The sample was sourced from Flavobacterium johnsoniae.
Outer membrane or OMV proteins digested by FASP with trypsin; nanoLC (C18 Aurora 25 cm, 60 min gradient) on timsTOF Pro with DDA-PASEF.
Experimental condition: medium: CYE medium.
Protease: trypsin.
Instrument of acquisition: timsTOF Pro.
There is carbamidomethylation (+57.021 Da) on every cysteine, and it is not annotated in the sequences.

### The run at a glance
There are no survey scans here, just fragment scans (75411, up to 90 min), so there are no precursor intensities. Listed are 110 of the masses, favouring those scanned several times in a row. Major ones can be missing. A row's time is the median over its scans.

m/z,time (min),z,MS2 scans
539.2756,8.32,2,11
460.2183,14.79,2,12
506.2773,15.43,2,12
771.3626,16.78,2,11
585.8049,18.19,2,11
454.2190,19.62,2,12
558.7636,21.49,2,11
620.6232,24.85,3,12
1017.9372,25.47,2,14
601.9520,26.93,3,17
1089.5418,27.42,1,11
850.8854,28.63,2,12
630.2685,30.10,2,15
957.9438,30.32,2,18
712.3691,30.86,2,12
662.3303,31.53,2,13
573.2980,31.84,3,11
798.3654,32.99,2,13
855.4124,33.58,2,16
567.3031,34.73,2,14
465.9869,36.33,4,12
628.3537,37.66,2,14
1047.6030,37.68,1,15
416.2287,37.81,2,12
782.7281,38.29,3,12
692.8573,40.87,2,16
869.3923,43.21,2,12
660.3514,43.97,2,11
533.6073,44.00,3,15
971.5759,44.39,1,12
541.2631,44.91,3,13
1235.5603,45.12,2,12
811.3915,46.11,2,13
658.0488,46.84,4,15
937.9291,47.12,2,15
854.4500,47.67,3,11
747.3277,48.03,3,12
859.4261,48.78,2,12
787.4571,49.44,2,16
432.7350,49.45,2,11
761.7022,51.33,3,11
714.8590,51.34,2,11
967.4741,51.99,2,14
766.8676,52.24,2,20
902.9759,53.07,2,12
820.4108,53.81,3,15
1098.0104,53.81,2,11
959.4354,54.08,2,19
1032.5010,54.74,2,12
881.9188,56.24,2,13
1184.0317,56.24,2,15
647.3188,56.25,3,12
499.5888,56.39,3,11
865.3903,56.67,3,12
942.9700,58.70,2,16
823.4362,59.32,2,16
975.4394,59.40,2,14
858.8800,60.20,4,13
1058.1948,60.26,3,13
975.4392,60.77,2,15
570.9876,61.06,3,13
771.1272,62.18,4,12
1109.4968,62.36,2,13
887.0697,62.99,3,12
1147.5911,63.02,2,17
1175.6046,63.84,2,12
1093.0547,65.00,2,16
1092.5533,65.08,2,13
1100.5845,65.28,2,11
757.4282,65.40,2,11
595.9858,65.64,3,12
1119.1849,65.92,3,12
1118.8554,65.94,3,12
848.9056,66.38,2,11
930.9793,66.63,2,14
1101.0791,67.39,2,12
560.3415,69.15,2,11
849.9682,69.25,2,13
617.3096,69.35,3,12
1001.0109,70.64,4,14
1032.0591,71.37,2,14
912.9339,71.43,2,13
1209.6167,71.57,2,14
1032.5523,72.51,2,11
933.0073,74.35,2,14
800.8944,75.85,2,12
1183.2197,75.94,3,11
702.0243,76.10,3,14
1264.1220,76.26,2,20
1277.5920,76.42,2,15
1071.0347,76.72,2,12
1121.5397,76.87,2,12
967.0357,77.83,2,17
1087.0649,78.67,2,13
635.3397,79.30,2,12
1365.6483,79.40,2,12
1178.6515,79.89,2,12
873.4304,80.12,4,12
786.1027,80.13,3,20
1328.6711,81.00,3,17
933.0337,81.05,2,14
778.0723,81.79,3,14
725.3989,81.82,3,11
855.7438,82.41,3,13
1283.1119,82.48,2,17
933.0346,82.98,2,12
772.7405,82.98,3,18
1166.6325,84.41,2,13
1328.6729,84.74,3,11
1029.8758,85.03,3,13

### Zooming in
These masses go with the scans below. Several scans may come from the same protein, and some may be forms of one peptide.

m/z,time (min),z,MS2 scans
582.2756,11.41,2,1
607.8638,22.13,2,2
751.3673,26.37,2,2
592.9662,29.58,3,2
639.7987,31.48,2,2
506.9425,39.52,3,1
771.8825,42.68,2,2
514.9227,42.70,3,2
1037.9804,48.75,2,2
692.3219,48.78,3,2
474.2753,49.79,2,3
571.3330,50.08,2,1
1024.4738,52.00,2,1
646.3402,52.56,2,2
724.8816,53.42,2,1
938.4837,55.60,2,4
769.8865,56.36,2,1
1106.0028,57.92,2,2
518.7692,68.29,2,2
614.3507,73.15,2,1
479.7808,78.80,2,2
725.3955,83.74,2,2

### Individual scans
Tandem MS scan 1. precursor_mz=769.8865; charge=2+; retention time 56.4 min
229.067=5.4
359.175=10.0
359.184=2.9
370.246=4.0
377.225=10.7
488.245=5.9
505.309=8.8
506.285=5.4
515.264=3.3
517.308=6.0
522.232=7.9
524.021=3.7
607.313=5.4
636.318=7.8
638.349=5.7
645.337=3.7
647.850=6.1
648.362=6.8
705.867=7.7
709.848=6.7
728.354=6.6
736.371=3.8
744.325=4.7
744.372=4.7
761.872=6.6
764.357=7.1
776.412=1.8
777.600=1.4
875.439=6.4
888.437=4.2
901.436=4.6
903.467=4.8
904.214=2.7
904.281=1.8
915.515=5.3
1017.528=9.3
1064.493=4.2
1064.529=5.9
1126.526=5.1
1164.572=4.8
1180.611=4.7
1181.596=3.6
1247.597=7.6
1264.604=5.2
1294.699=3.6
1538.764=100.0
Annotation: 638.349 (y5+) | 1017.528 (y8+ +LEH) | 1180.611 (y9+ +Y) | 359.175 (b3+ +MNL) | 522.232 (b4+ +Y) | 764.357 (b6+ +LE) | 901.436 (b7+ +H) | 1064.493 (b8+ +Y) | 1264.604 (b10+ +VT) | 229.067 (b2-NH3+) | 1247.597 (b10-NH3+) | 736.371 (a6+) | 1538.764 (parent+)
Ranked matches:
* MNLYLEHYVTQK | 0.99
From: Helix-turn-helix-domain containing protein, AraC type (Fjoh_0497, A5FMN2)

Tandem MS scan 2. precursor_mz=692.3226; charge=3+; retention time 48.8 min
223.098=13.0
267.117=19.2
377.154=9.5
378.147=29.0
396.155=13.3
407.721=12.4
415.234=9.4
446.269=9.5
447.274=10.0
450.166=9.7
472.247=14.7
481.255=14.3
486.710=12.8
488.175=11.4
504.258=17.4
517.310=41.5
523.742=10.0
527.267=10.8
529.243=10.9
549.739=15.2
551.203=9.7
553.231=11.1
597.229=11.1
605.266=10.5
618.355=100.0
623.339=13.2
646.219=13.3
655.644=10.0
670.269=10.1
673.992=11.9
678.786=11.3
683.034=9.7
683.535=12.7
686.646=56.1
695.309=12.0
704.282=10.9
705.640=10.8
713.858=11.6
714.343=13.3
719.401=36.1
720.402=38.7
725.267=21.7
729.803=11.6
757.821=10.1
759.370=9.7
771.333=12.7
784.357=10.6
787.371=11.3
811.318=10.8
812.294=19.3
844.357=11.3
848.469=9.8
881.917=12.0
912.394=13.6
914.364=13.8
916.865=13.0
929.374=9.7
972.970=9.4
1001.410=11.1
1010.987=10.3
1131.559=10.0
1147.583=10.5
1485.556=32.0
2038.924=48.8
Annotation: 446.269 (y4+) | 517.310 (y5+ +A) | 618.355 (y6+ +T) | 719.401 (y7+ +T) | 481.255 (y9++ +NQ) | 623.339 (y12++ +VAN) | 396.155 (b3+ +MYT) | 929.374 (b8+) | 415.234 (y8-H2O++) | 472.247 (y9-H2O++) | 881.917 (y17-H2O++) | 378.147 (b3-H2O+) | 725.267 (b6-H2O+) | 812.294 (b7-H2O+) | 267.117 (a2+) | 686.646 (parent-NH3+++)
Ranked matches:
* MYTESMSVANNQTTATLGR | 0.90
From: TonB-linked outer membrane protein, SusC/RagA family (SAMN05444388_1266, A0A1M5W982)

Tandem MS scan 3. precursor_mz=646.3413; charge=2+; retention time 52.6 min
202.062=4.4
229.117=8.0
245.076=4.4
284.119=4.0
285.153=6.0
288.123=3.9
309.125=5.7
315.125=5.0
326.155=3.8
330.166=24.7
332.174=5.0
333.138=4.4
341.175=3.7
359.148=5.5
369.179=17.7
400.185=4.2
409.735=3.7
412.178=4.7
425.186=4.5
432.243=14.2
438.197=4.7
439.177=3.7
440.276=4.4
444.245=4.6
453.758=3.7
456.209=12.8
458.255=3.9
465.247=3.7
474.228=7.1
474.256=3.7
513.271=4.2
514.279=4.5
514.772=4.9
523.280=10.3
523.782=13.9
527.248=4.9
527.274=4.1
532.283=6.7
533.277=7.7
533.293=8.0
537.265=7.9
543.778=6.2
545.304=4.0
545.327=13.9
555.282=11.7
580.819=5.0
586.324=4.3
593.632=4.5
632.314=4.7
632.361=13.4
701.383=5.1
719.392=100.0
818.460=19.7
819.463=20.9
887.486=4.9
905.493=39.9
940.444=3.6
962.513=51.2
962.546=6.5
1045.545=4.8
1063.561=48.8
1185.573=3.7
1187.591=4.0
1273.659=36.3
Annotation: 432.243 (y4+) | 545.327 (y5+ +I) | 632.361 (y6+ +S) | 719.392 (y7+ +S) | 818.460 (y8+ +V) | 409.735 (y8++) | 905.493 (y9+ +S) | 962.513 (y10+ +G) | 1063.561 (y11+ +T) | 532.283 (y11++) | 229.117 (b2+ +DL) | 330.166 (b3+ +T) | 701.383 (y7-H2O+) | 887.486 (y9-H2O+) | 444.245 (y9-H2O++) | 1045.545 (y11-H2O+) | 523.280 (y11-H2O++) | 369.179 (b4-H2O+) | 456.209 (b5-H2O+) | 555.282 (b6-H2O+) | 819.463 (y8+ 13C)
Ranked matches:
* DLTGSVSSIDVAK | 0.99
From: TonB-linked outer membrane protein, SusC/RagA family (SAMN05444388_1266, A0A1M5W982)

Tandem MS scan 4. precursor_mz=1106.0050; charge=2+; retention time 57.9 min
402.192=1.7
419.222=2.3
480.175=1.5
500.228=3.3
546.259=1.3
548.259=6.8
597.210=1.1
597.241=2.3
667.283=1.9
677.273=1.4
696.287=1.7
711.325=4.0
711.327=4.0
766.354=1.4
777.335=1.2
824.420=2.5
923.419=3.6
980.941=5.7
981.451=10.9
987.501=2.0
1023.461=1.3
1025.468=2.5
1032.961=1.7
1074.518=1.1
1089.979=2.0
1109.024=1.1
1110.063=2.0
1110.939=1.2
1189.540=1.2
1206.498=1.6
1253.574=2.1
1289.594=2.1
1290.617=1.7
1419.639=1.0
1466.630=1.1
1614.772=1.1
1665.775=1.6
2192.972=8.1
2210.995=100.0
Annotation: 419.222 (y4+) | 548.259 (y5+ +E) | 711.327 (y6+ +Y) | 824.420 (y7+ +L) | 1074.518 (y9+ +SY) | 1289.594 (y11+ +TN) | 980.941 (y17++) | 1023.461 (b9+) | 402.192 (y4-NH3+) | 677.273 (b6-H2O+) | 777.335 (b7-NH3+) | 1206.498 (b11-H2O+) | 2210.995 (parent+) | 981.451 (y17++ 13C)
Ranked matches:
* YSWGSNVQTNSYLYEGTNK | 0.90
From: TonB-linked outer membrane protein, SusC/RagA family (SAMN05444388_1266, A0A1M5W982)

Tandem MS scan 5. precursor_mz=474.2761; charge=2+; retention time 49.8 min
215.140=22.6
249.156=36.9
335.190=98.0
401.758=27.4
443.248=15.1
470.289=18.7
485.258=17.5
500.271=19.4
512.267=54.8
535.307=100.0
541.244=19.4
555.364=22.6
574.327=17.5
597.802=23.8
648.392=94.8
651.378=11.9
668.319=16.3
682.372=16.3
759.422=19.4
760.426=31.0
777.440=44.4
Annotation: 335.190 (y3+ +STK) | 535.307 (y5+ +SL) | 648.392 (y6+ +L) | 777.440 (y7+ +E) | 500.271 (b5+) | 759.422 (y7-H2O+) | 682.372 (b7-H2O+) | 443.248 (internal IELS)
Ranked matches:
* GIELSLSTK | 0.99
From: TonB-linked outer membrane protein, SusC/RagA family (SAMN05444388_1266, A0A1M5W982)

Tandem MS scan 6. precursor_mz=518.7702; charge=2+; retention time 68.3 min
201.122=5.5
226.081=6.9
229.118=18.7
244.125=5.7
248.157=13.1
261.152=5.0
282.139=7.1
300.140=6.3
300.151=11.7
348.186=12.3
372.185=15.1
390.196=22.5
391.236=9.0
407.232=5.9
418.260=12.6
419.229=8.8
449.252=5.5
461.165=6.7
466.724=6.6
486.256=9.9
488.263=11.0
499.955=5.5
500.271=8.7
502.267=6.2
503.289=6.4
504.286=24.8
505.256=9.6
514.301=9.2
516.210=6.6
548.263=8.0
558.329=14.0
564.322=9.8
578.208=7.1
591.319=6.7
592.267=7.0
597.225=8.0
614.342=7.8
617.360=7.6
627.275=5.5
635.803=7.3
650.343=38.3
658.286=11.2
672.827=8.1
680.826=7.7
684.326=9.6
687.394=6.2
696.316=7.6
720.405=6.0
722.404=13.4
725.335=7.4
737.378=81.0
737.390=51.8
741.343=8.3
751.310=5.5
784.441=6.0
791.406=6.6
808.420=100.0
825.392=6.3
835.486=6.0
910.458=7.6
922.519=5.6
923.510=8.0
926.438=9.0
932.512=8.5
Annotation: 261.152 (y2+ +NK) | 390.196 (y3+ +E) | 503.289 (y4+ +L) | 650.343 (y5+ +F) | 737.378 (y6+ +S) | 808.420 (y7+ +A) | 229.118 (b2+ +DL) | 300.151 (b3+ +A) | 244.125 (y2-NH3+) | 372.185 (y3-H2O+) | 486.256 (y4-NH3+) | 791.406 (y7-NH3+) | 282.139 (b3-H2O+) | 201.122 (a2+) | 419.229 (internal LASF)
Ranked matches:
* DLASFLENK | 0.99
From: Candidate beta-glucosidase Glycoside hydrolase family 3 (Fjoh_3392, A5FEF5)

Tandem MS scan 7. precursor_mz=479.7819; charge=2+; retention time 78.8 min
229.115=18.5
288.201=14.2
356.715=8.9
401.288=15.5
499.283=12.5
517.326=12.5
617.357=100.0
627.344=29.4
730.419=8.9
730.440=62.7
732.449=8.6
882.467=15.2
Annotation: 288.201 (y2+ +LR) | 401.288 (y3+ +I) | 617.357 (y5+ +TD) | 730.440 (y6+ +L) | 229.115 (b2+ +DL) | 499.283 (y4-NH3+) | 356.715 (y6-H2O++)
Ranked matches:
* DLLTDILR | 0.99
From: Candidate beta-glucosidase Glycoside hydrolase family 3 (Fjoh_3392, A5FEF5)

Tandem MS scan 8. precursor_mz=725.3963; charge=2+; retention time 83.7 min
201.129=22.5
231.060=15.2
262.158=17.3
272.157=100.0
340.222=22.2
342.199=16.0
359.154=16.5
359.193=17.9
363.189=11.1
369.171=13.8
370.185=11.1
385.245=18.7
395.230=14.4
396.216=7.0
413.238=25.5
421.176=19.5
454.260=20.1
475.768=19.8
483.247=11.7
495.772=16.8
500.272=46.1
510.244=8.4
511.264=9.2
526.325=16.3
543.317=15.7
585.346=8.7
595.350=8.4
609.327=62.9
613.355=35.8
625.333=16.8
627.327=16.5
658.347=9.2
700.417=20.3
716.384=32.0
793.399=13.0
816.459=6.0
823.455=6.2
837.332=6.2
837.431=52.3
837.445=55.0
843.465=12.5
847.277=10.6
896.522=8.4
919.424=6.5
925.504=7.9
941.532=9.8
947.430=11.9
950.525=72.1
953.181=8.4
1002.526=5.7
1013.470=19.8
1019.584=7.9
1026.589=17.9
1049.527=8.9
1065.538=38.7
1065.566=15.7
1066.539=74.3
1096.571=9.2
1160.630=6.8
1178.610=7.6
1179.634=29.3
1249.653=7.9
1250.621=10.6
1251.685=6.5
Annotation: 363.189 (y3+ +DTK) | 609.327 (y5+ +VF) | 837.431 (y7+ +LD) | 950.525 (y8+ +L) | 475.768 (y8++) | 1065.538 (y9+ +D) | 1178.610 (y10+ +L) | 1249.653 (y11+ +A) | 625.333 (y11++) | 272.157 (b3+ +SLA) | 385.245 (b4+ +L) | 500.272 (b5+ +D) | 613.355 (b6+ +L) | 1160.630 (y10-H2O+) | 595.350 (b6-H2O+) | 823.455 (b8-H2O+) | 716.384 (parent-H2O++) | 342.199 (internal LDL) | 413.238 (internal LALD)
Ranked matches:
* SLALDLLDVFDTK | 0.99
From: CubicO group peptidase, beta-lactamase class C family (SAMN05444388_11120, A0A1M5T7T5)

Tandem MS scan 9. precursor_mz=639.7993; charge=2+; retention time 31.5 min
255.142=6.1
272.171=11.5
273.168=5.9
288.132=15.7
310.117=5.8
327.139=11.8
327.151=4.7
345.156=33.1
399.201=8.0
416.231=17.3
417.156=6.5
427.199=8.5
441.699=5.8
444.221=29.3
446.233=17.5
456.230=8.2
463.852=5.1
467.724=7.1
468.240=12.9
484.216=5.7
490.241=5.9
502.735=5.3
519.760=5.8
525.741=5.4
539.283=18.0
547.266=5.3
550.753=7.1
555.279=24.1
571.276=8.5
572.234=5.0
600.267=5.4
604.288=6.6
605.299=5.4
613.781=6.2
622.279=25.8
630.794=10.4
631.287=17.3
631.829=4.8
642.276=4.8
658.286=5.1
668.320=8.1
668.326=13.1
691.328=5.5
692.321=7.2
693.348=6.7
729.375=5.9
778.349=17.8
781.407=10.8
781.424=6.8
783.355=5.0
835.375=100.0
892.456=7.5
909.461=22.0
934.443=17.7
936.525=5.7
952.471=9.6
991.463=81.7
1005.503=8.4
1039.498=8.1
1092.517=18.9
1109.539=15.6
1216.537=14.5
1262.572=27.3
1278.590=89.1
Annotation: 272.171 (y2+ +PR) | 490.241 (y4+ +SM) | 604.288 (y5+ +N) | 691.328 (y6+ +S) | 778.349 (y7+ +S) | 835.375 (y8+ +G) | 934.443 (y9+ +V) | 467.724 (y9++) | 991.463 (y10+ +G) | 1092.517 (y11+ +T) | 288.132 (b2+ +WT) | 345.156 (b3+ +G) | 444.221 (b4+ +V) | 255.142 (y2-NH3+) | 327.139 (b3-H2O+) | 416.231 (a4+) | 630.794 (parent-H2O++) | 631.287 (parent-NH3++) | 1278.590 (parent+)
Ranked matches:
* WTGVGSSNSMPR | 0.99
From: TonB-linked outer membrane protein, SusC/RagA family (SAMN05444388_1266, A0A1M5W982)

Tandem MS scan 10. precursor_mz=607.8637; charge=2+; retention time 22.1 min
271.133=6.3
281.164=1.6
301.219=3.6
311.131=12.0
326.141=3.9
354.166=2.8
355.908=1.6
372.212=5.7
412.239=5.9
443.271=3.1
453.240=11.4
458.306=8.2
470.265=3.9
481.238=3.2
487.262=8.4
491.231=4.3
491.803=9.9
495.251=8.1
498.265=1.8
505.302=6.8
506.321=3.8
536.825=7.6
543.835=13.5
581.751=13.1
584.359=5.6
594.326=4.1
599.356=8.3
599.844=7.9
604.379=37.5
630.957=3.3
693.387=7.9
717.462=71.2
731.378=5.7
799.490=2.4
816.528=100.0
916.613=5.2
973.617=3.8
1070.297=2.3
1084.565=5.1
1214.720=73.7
Annotation: 505.302 (y4+) | 604.379 (y5+ +V) | 717.462 (y6+ +I) | 816.528 (y7+ +V) | 458.306 (y8++ +V) | 543.835 (y10++ +NG) | 498.265 (b6+) | 481.238 (b6-NH3+) | 594.326 (b7-NH3+) | 693.387 (b8-NH3+) | 599.356 (parent-NH3++) | 1214.720 (parent+)
Ranked matches:
* GANGVVIVTTKR | 0.99
From: TonB-linked outer membrane protein, SusC/RagA family (SAMN05444388_1266, A0A1M5W982)

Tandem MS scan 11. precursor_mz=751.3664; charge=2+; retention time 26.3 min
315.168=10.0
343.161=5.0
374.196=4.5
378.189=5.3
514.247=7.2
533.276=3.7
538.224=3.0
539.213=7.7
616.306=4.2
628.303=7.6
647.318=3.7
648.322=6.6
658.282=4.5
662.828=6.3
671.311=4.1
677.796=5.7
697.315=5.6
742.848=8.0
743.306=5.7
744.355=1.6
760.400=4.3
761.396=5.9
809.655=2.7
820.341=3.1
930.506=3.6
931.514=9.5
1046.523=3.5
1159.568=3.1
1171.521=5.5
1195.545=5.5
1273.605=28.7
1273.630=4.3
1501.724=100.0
Annotation: 533.276 (y4+) | 647.318 (y5+ +N) | 760.400 (y6+ +I) | 930.506 (y8+ +GI) | 1159.568 (y10+ +ND) | 1273.605 (y11+ +N) | 343.161 (b3+ +DLN) | 628.303 (y11-H2O++) | 1195.545 (b11-NH3+) | 315.168 (a3+) | 742.848 (parent-NH3++) | 1501.724 (parent+)
Ranked matches:
* DLNNDGIINDKDR | 0.99
From: TonB-linked outer membrane protein, SusC/RagA family (SAMN05444388_1266, A0A1M5W982)

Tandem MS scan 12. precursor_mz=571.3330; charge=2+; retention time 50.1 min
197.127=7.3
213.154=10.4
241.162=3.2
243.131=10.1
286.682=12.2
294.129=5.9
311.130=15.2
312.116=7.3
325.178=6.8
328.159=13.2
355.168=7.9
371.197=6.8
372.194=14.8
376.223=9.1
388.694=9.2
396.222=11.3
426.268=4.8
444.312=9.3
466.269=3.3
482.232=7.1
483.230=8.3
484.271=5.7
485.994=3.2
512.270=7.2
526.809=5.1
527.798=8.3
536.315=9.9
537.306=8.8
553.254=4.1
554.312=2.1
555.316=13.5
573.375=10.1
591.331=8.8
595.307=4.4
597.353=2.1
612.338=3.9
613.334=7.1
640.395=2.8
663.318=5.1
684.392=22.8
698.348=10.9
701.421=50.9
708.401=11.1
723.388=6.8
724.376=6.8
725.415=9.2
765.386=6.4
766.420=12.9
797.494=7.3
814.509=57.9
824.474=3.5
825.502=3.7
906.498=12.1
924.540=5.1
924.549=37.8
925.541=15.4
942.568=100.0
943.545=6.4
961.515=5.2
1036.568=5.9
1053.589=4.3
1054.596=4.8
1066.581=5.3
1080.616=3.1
Annotation: 444.312 (y4+) | 701.421 (y6+ +EQ) | 814.509 (y7+ +I) | 942.568 (y8+ +Q) | 328.159 (b3+ +AQQ) | 698.348 (b6+ +IEQ) | 684.392 (y6-NH3+) | 924.549 (y8-H2O+) | 925.541 (y8-NH3+) | 1053.589 (y9-NH3+) | 526.809 (y9-H2O++) | 311.130 (b3-NH3+) | 553.254 (b5-NH3+) | 906.498 (b8-H2O+) | 1054.596 (y9-NH3+ 13C)
Ranked matches:
* AQQIEQLLAK | 0.90
From: CubicO group peptidase, beta-lactamase class C family (SAMN05444388_11120, A0A1M5T7T5)

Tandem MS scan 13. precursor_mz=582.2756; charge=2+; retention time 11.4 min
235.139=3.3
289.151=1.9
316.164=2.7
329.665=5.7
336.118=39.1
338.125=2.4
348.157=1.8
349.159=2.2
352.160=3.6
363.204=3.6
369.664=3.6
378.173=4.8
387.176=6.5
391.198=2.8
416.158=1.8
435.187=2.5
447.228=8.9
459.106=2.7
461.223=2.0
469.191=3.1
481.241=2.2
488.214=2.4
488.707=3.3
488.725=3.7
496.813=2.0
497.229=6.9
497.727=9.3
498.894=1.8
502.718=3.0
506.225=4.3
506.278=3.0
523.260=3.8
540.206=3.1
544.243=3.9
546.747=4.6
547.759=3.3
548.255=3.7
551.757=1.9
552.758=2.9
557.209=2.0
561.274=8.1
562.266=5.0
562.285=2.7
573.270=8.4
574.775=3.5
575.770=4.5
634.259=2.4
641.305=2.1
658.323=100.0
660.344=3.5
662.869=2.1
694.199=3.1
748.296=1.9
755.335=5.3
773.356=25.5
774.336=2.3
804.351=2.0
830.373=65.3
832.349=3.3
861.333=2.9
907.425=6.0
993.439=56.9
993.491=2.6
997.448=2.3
Annotation: 447.228 (y4+) | 561.274 (y5+ +N) | 658.323 (y6+ +P) | 329.665 (y6++) | 773.356 (y7+ +D) | 387.176 (y7++) | 830.373 (y8+ +G) | 993.439 (y9+ +Y) | 497.229 (y9++) | 546.747 (y10++ +V) | 391.198 (b4+) | 506.225 (b5+ +D) | 804.351 (b8+ +PNS) | 544.243 (y5-NH3+) | 641.305 (y6-NH3+) | 755.335 (y7-H2O+) | 378.173 (y7-H2O++) | 488.707 (y9-NH3++) | 316.164 (b3-H2O+) | 488.214 (b5-H2O+) | 363.204 (a4+) | 573.270 (parent-H2O++) | 336.118 (internal YGD) | 435.187 (internal VYGD)
Ranked matches:
* AVYGDPNSNAR | 0.99
From: TonB-linked outer membrane protein, SusC/RagA family (SAMN05444388_1266, A0A1M5W982)

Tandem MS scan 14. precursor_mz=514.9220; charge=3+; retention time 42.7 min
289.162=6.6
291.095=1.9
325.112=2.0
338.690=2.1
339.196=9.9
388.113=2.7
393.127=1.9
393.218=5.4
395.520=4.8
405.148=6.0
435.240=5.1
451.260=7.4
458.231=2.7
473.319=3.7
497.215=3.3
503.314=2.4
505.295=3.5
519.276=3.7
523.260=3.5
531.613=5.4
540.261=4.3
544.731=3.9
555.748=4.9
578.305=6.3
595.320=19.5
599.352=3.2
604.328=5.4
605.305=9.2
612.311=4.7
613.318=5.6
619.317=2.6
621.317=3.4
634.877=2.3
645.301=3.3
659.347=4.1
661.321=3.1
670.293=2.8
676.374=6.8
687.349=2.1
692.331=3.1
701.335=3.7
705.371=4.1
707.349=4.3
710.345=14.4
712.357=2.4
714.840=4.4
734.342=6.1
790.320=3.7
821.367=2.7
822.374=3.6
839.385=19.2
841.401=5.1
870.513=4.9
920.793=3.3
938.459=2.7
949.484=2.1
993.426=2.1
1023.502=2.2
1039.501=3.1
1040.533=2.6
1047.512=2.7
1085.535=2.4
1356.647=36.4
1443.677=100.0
Annotation: 451.260 (y3+ +YLR) | 595.320 (y5+ +GS) | 710.345 (y6+ +D) | 839.385 (y7+ +E) | 938.459 (y8+ +V) | 1085.535 (y9+ +F) | 621.317 (y10++ +R) | 1356.647 (y11+ +D) | 1443.677 (y12+ +S) | 458.231 (b4+) | 605.305 (b5+ +F) | 289.162 (y5-H2O++) | 692.331 (y6-H2O+) | 821.367 (y7-H2O+) | 822.374 (y7-NH3+) | 612.311 (y10-H2O++) | 687.349 (b6-NH3+)
Ranked matches:
* VSDRFVEDGSYLR | 0.99
From: TonB-linked outer membrane protein, SusC/RagA family (SAMN05444388_1266, A0A1M5W982)

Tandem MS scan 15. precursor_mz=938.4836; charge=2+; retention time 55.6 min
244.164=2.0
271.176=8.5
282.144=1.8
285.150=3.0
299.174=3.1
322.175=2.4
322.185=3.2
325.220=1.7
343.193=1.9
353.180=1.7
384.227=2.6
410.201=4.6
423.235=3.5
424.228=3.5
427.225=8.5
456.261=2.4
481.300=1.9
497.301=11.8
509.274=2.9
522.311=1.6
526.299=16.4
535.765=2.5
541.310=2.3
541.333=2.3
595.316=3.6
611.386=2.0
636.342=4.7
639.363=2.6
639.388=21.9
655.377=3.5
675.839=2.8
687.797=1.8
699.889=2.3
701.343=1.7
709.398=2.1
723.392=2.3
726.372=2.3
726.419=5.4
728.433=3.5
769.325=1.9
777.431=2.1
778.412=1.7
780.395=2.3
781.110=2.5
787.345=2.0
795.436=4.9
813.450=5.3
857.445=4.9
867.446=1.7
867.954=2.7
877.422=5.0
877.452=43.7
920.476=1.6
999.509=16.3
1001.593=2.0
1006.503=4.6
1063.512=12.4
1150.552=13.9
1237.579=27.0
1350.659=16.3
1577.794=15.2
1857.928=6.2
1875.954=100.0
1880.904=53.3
Annotation: 322.185 (y2+ +FR) | 423.235 (y3+ +T) | 522.311 (y4+ +V) | 636.342 (y5+ +N) | 723.392 (y6+ +S) | 780.395 (y7+ +G) | 877.452 (y8+ +P) | 1006.503 (y9+ +E) | 1063.512 (y10+ +G) | 1150.552 (y11+ +S) | 1237.579 (y12+ +S) | 1350.659 (y13+ +I) | 675.839 (y13++) | 1577.794 (y15+ +QV) | 867.446 (y17++ +GV) | 299.174 (b4+) | 427.225 (b5+ +Q) | 526.299 (b6+ +V) | 639.388 (b7+ +I) | 726.419 (b8+ +S) | 813.450 (b9+ +S) | 999.509 (b11+ +GE) | 410.201 (b5-NH3+) | 509.274 (b6-NH3+) | 709.398 (b8-NH3+) | 795.436 (b9-H2O+) | 271.176 (a4+) | 611.386 (a7+) | 1875.954 (parent+) | 384.227 (internal GVQV) | 867.954 (y17++ 13C)
Ranked matches:
* AAGVQVISSGEPGSNVTFR | 0.99
From: TonB-linked outer membrane protein, SusC/RagA family (SAMN05444388_1266, A0A1M5W982)

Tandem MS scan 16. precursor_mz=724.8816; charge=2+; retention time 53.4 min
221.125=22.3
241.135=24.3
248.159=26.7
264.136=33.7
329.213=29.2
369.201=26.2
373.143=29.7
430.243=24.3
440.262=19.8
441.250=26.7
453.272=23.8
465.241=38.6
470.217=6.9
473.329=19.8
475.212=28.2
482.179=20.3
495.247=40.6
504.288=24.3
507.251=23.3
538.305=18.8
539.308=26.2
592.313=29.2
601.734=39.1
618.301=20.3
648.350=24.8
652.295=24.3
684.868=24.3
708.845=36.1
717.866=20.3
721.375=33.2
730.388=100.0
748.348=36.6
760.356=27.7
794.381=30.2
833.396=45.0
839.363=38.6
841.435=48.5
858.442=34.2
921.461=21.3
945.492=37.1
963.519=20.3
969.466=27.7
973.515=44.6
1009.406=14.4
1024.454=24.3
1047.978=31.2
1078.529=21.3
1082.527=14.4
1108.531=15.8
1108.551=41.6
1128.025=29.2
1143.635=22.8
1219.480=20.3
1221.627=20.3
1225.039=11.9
Annotation: 730.388 (y6+) | 858.442 (y7+ +Q) | 945.492 (y8+ +S) | 1108.551 (y9+ +Y) | 1221.627 (y10+ +L) | 504.288 (b4+) | 841.435 (y7-NH3+)
Ranked matches:
* NILYSQPFNQPK | 0.90
From: CubicO group peptidase, beta-lactamase class C family (SAMN05444388_11120, A0A1M5T7T5)

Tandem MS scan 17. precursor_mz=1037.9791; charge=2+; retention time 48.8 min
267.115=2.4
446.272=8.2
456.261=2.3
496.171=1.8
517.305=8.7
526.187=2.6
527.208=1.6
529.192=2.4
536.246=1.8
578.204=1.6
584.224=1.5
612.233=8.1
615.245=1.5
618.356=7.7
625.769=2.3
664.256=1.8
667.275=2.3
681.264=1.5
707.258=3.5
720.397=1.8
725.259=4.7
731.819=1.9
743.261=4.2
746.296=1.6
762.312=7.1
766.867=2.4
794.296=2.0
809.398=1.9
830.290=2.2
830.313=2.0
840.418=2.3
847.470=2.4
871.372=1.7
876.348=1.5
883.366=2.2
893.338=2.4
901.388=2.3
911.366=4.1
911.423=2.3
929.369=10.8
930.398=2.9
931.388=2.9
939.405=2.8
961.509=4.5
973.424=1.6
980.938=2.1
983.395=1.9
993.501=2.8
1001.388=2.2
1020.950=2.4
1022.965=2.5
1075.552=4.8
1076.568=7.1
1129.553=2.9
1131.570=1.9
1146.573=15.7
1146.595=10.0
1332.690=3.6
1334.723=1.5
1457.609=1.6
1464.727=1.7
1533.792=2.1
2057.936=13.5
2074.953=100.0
Same neutral mass as scan 2, in a different charge state and at about the same time. Recurring here: that scan's b8+, y4+, y5+ and y6+.
Annotation: 446.272 (y4+) | 517.305 (y5+ +A) | 618.356 (y6+ +T) | 847.470 (y8+ +QT) | 961.509 (y9+ +N) | 1075.552 (y10+ +N) | 1146.595 (y11+ +A) | 1332.690 (y13+ +SV) | 840.418 (y16++ +ESM) | 612.233 (b5+) | 743.261 (b6+ +M) | 830.313 (b7+ +S) | 929.369 (b8+ +V) | 1457.609 (b13+) | 1129.553 (y11-NH3+) | 766.867 (y15-H2O++) | 725.259 (b6-H2O+) | 911.366 (b8-H2O+) | 267.115 (a2+) | 901.388 (a8+) | 2074.953 (parent+)
Ranked matches:
* MYTESMSVANNQTTATLGR | 0.99
From: TonB-linked outer membrane protein, SusC/RagA family (SAMN05444388_1266, A0A1M5W982)

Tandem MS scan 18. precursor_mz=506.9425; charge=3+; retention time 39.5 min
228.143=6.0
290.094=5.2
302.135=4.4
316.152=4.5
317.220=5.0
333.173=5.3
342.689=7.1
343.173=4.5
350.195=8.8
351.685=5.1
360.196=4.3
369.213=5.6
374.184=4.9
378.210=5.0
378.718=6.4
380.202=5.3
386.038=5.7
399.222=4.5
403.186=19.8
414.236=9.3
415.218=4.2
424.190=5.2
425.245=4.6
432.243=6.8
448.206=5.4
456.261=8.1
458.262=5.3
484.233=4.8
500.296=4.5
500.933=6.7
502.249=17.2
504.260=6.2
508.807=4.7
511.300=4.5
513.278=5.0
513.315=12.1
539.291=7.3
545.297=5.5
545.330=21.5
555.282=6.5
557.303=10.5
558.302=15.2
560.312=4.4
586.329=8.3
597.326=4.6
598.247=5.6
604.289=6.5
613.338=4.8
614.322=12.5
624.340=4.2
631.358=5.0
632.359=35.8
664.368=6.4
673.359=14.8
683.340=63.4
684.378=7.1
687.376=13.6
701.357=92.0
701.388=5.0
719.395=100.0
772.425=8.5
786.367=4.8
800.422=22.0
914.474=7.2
Against scan 3, this peptide measures about 227.14 Da heavier. Recurring here: scan 3's y4+, y5+, y6+ and y7+. Shifted by that mass: scan 3's b2+ to 456.261 (b4+ here), b3+ to 557.303 (b5+ here).
Annotation: 317.220 (y3+ +VAK) | 432.243 (y4+ +D) | 545.330 (y5+ +I) | 632.359 (y6+ +S) | 719.395 (y7+ +S) | 360.196 (y7++) | 228.143 (b2+ +AR) | 343.173 (b3+ +D) | 456.261 (b4+ +L) | 557.303 (b5+ +T) | 614.322 (b6+ +G) | 701.357 (b7+ +S) | 800.422 (b8+ +V) | 414.236 (y4-H2O+) | 415.218 (y4-NH3+) | 701.388 (y7-H2O+) | 351.685 (y7-NH3++) | 539.291 (b5-H2O+) | 683.340 (b7-H2O+) | 586.329 (a6+) | 673.359 (a7+) | 772.425 (a8+) | 500.933 (parent-H2O+++) | 316.152 (internal SID) | 399.222 (internal IDVA)
Ranked matches:
* ARDLTGSVSSIDVAK | 0.99
From: TonB-linked outer membrane protein, SusC/RagA family (SAMN05444388_1266, A0A1M5W982)

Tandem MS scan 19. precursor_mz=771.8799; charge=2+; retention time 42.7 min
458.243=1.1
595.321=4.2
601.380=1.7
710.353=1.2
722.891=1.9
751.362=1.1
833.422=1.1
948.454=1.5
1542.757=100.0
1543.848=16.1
The same neutral mass as scan 14, in a different charge state and at about the same time. The peaks in common include scan 14's b4+, y5+ and y6+.
Annotation: 595.321 (y5+) | 710.353 (y6+ +D) | 458.243 (b4+) | 833.422 (b7+ +FVE) | 948.454 (b8+ +D) | 1542.757 (parent+)
Ranked matches:
* VSDRFVEDGSYLR | 0.90
From: TonB-linked outer membrane protein, SusC/RagA family (SAMN05444388_1266, A0A1M5W982)

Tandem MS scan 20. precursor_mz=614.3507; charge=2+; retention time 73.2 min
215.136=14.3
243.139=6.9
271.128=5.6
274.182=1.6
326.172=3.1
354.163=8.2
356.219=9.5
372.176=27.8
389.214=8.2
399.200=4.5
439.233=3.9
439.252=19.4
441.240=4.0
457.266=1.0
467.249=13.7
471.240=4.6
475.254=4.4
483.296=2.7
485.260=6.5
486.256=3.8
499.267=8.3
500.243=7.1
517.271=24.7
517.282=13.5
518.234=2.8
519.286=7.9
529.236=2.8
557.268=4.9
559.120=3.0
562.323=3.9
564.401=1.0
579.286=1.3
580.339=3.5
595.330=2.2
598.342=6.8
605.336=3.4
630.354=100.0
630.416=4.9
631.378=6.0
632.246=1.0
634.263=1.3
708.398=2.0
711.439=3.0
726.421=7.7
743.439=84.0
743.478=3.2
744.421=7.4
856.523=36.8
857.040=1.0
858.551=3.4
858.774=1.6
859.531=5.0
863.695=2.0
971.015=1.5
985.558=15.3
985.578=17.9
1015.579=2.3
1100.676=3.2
Annotation: 274.182 (y2+ +VR) | 389.214 (y3+ +D) | 517.271 (y4+ +Q) | 630.354 (y5+ +L) | 743.439 (y6+ +L) | 856.523 (y7+ +L) | 985.558 (y8+ +E) | 372.176 (b3+ +ELE) | 485.260 (b4+ +L) | 598.342 (b5+ +L) | 499.267 (y4-H2O+) | 500.243 (y4-NH3+) | 726.421 (y6-NH3+) | 354.163 (b3-H2O+) | 467.249 (b4-H2O+) | 580.339 (b5-H2O+) | 215.136 (a2+) | 457.266 (a4+) | 605.336 (parent-H2O++) | 356.219 (internal LEL)
Ranked matches:
* ELELLLQDVR | 0.99
From: Phospholipid/cholesterol/gamma-HCH transport system substrate-binding protein (SAMN05444388_10254, A0A1M5IDS1)

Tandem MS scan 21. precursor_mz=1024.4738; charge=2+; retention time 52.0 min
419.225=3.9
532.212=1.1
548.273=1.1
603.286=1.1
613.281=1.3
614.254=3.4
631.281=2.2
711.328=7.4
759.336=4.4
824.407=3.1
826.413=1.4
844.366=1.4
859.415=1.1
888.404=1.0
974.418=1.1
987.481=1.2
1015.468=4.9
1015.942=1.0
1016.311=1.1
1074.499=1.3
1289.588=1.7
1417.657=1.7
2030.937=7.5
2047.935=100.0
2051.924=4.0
Relative to scan 4, the neutral mass is about 163.06 Da lighter. The peaks in common include scan 4's y4+, y6+, y7+, y9+ and y11+.
Annotation: 419.225 (y4+) | 548.273 (y5+ +E) | 711.328 (y6+ +Y) | 824.407 (y7+ +L) | 987.481 (y8+ +Y) | 1074.499 (y9+ +S) | 1289.588 (y11+ +TN) | 1417.657 (y12+ +Q) | 859.415 (y15++ +SNV) | 532.212 (b5+) | 631.281 (b6+ +V) | 759.336 (b7+ +Q) | 974.418 (b9+ +TN) | 613.281 (b6-H2O+) | 614.254 (b6-NH3+) | 603.286 (a6+) | 1015.468 (parent-H2O++) | 1015.942 (parent-NH3++) | 2047.935 (parent+)
Ranked matches:
* SWGSNVQTNSYLYEGTNK | 0.99
From: TonB-linked outer membrane protein, SusC/RagA family (SAMN05444388_1266, A0A1M5W982)

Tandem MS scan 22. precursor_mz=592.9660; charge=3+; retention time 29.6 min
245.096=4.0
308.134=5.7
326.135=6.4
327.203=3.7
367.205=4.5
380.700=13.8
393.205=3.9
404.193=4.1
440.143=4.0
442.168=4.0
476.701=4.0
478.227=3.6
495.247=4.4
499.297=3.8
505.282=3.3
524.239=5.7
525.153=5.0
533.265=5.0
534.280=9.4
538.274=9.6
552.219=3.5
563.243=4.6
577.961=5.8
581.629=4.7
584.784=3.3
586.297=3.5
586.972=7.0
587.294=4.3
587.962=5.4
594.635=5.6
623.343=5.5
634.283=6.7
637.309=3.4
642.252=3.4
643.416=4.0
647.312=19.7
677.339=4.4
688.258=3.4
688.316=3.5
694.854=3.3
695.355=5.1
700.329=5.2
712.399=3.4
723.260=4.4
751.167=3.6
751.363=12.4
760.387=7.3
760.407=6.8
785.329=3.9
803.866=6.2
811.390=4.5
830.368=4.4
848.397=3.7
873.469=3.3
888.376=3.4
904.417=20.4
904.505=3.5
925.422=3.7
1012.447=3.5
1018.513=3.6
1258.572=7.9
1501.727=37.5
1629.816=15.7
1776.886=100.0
Compared with scan 11, the neutral mass is about 275.16 Da heavier. The peaks in common include scan 11's y4+, y5+ and y6+.
Annotation: 533.265 (y4+) | 647.312 (y5+ +N) | 760.387 (y6+ +I) | 380.700 (y6++) | 873.469 (y7+ +I) | 637.309 (y11++) | 1501.727 (y13+ +DL) | 751.363 (y13++) | 1629.816 (y14+ +K) | 904.417 (b8+) | 830.368 (b7-NH3+) | 586.972 (parent-H2O+++) | 587.294 (parent-NH3+++) | 1776.886 (parent+)
Ranked matches:
* FKDLNNDGIINDKDR | 0.99
From: TonB-linked outer membrane protein, SusC/RagA family (SAMN05444388_1266, A0A1M5W982)

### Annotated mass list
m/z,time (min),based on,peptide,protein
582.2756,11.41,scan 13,AVYGDPNSNAR,"TonB-linked outer membrane protein, SusC/RagA family (A0A1M5W982)"
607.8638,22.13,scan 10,GANGVVIVTTKR,"TonB-linked outer membrane protein, SusC/RagA family (A0A1M5W982)"
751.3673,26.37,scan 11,DLNNDGIINDKDR,"TonB-linked outer membrane protein, SusC/RagA family (A0A1M5W982)"
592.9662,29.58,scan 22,FKDLNNDGIINDKDR,"TonB-linked outer membrane protein, SusC/RagA family (A0A1M5W982)"
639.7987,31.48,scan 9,WTGVGSSNSMPR,"TonB-linked outer membrane protein, SusC/RagA family (A0A1M5W982)"
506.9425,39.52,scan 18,ARDLTGSVSSIDVAK,"TonB-linked outer membrane protein, SusC/RagA family (A0A1M5W982)"
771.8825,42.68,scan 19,VSDRFVEDGSYLR,"TonB-linked outer membrane protein, SusC/RagA family (A0A1M5W982)"
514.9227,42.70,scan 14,VSDRFVEDGSYLR,"TonB-linked outer membrane protein, SusC/RagA family (A0A1M5W982)"
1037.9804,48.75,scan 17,MYTESMSVANNQTTATLGR,"TonB-linked outer membrane protein, SusC/RagA family (A0A1M5W982)"
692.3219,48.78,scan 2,MYTESMSVANNQTTATLGR,"TonB-linked outer membrane protein, SusC/RagA family (A0A1M5W982)"
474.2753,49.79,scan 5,GIELSLSTK,"TonB-linked outer membrane protein, SusC/RagA family (A0A1M5W982)"
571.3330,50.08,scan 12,AQQIEQLLAK,"CubicO group peptidase, beta-lactamase class C family (A0A1M5T7T5)"
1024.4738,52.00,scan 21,SWGSNVQTNSYLYEGTNK,"TonB-linked outer membrane protein, SusC/RagA family (A0A1M5W982)"
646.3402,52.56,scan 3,DLTGSVSSIDVAK,"TonB-linked outer membrane protein, SusC/RagA family (A0A1M5W982)"
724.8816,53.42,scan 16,NILYSQPFNQPK,"CubicO group peptidase, beta-lactamase class C family (A0A1M5T7T5)"
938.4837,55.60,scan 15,AAGVQVISSGEPGSNVTFR,"TonB-linked outer membrane protein, SusC/RagA family (A0A1M5W982)"
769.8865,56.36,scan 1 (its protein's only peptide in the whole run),MNLYLEHYVTQK,"Helix-turn-helix-domain containing protein, AraC type (A5FMN2) (rests on one peptide)"
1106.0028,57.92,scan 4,YSWGSNVQTNSYLYEGTNK,"TonB-linked outer membrane protein, SusC/RagA family (A0A1M5W982)"
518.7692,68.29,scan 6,DLASFLENK,Candidate beta-glucosidase Glycoside hydrolase family 3 (A5FEF5)
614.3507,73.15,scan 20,ELELLLQDVR,Phospholipid/cholesterol/gamma-HCH transport system substrate-binding protein (A0A1M5IDS1)
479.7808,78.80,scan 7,DLLTDILR,Candidate beta-glucosidase Glycoside hydrolase family 3 (A5FEF5)
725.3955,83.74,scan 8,SLALDLLDVFDTK,"CubicO group peptidase, beta-lactamase class C family (A0A1M5T7T5)"

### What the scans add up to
- Scans 2, 3, 4, 5, 9, 10, 11, 13, 14, 15, 17, 18, 19, 21 and 22: 13 peptides of TonB-linked outer membrane protein, SusC/RagA family (SAMN05444388_1266, A0A1M5W982). These scans cover residues 140-154, 171-189, 241-252, 483-501, 745-753, 844-858 and 901-955 of its 1023 residues.
- Scans 6 and 7: 2 peptides of Candidate beta-glucosidase Glycoside hydrolase family 3 (Fjoh_3392, A5FEF5). These scans cover residues 292-299 and 753-761 of its 814 residues.
- Scans 8, 12 and 16: 3 peptides of CubicO group peptidase, beta-lactamase class C family (SAMN05444388_11120, A0A1M5T7T5). These scans cover residues 27-36, 357-368 and 370-382 of its 487 residues.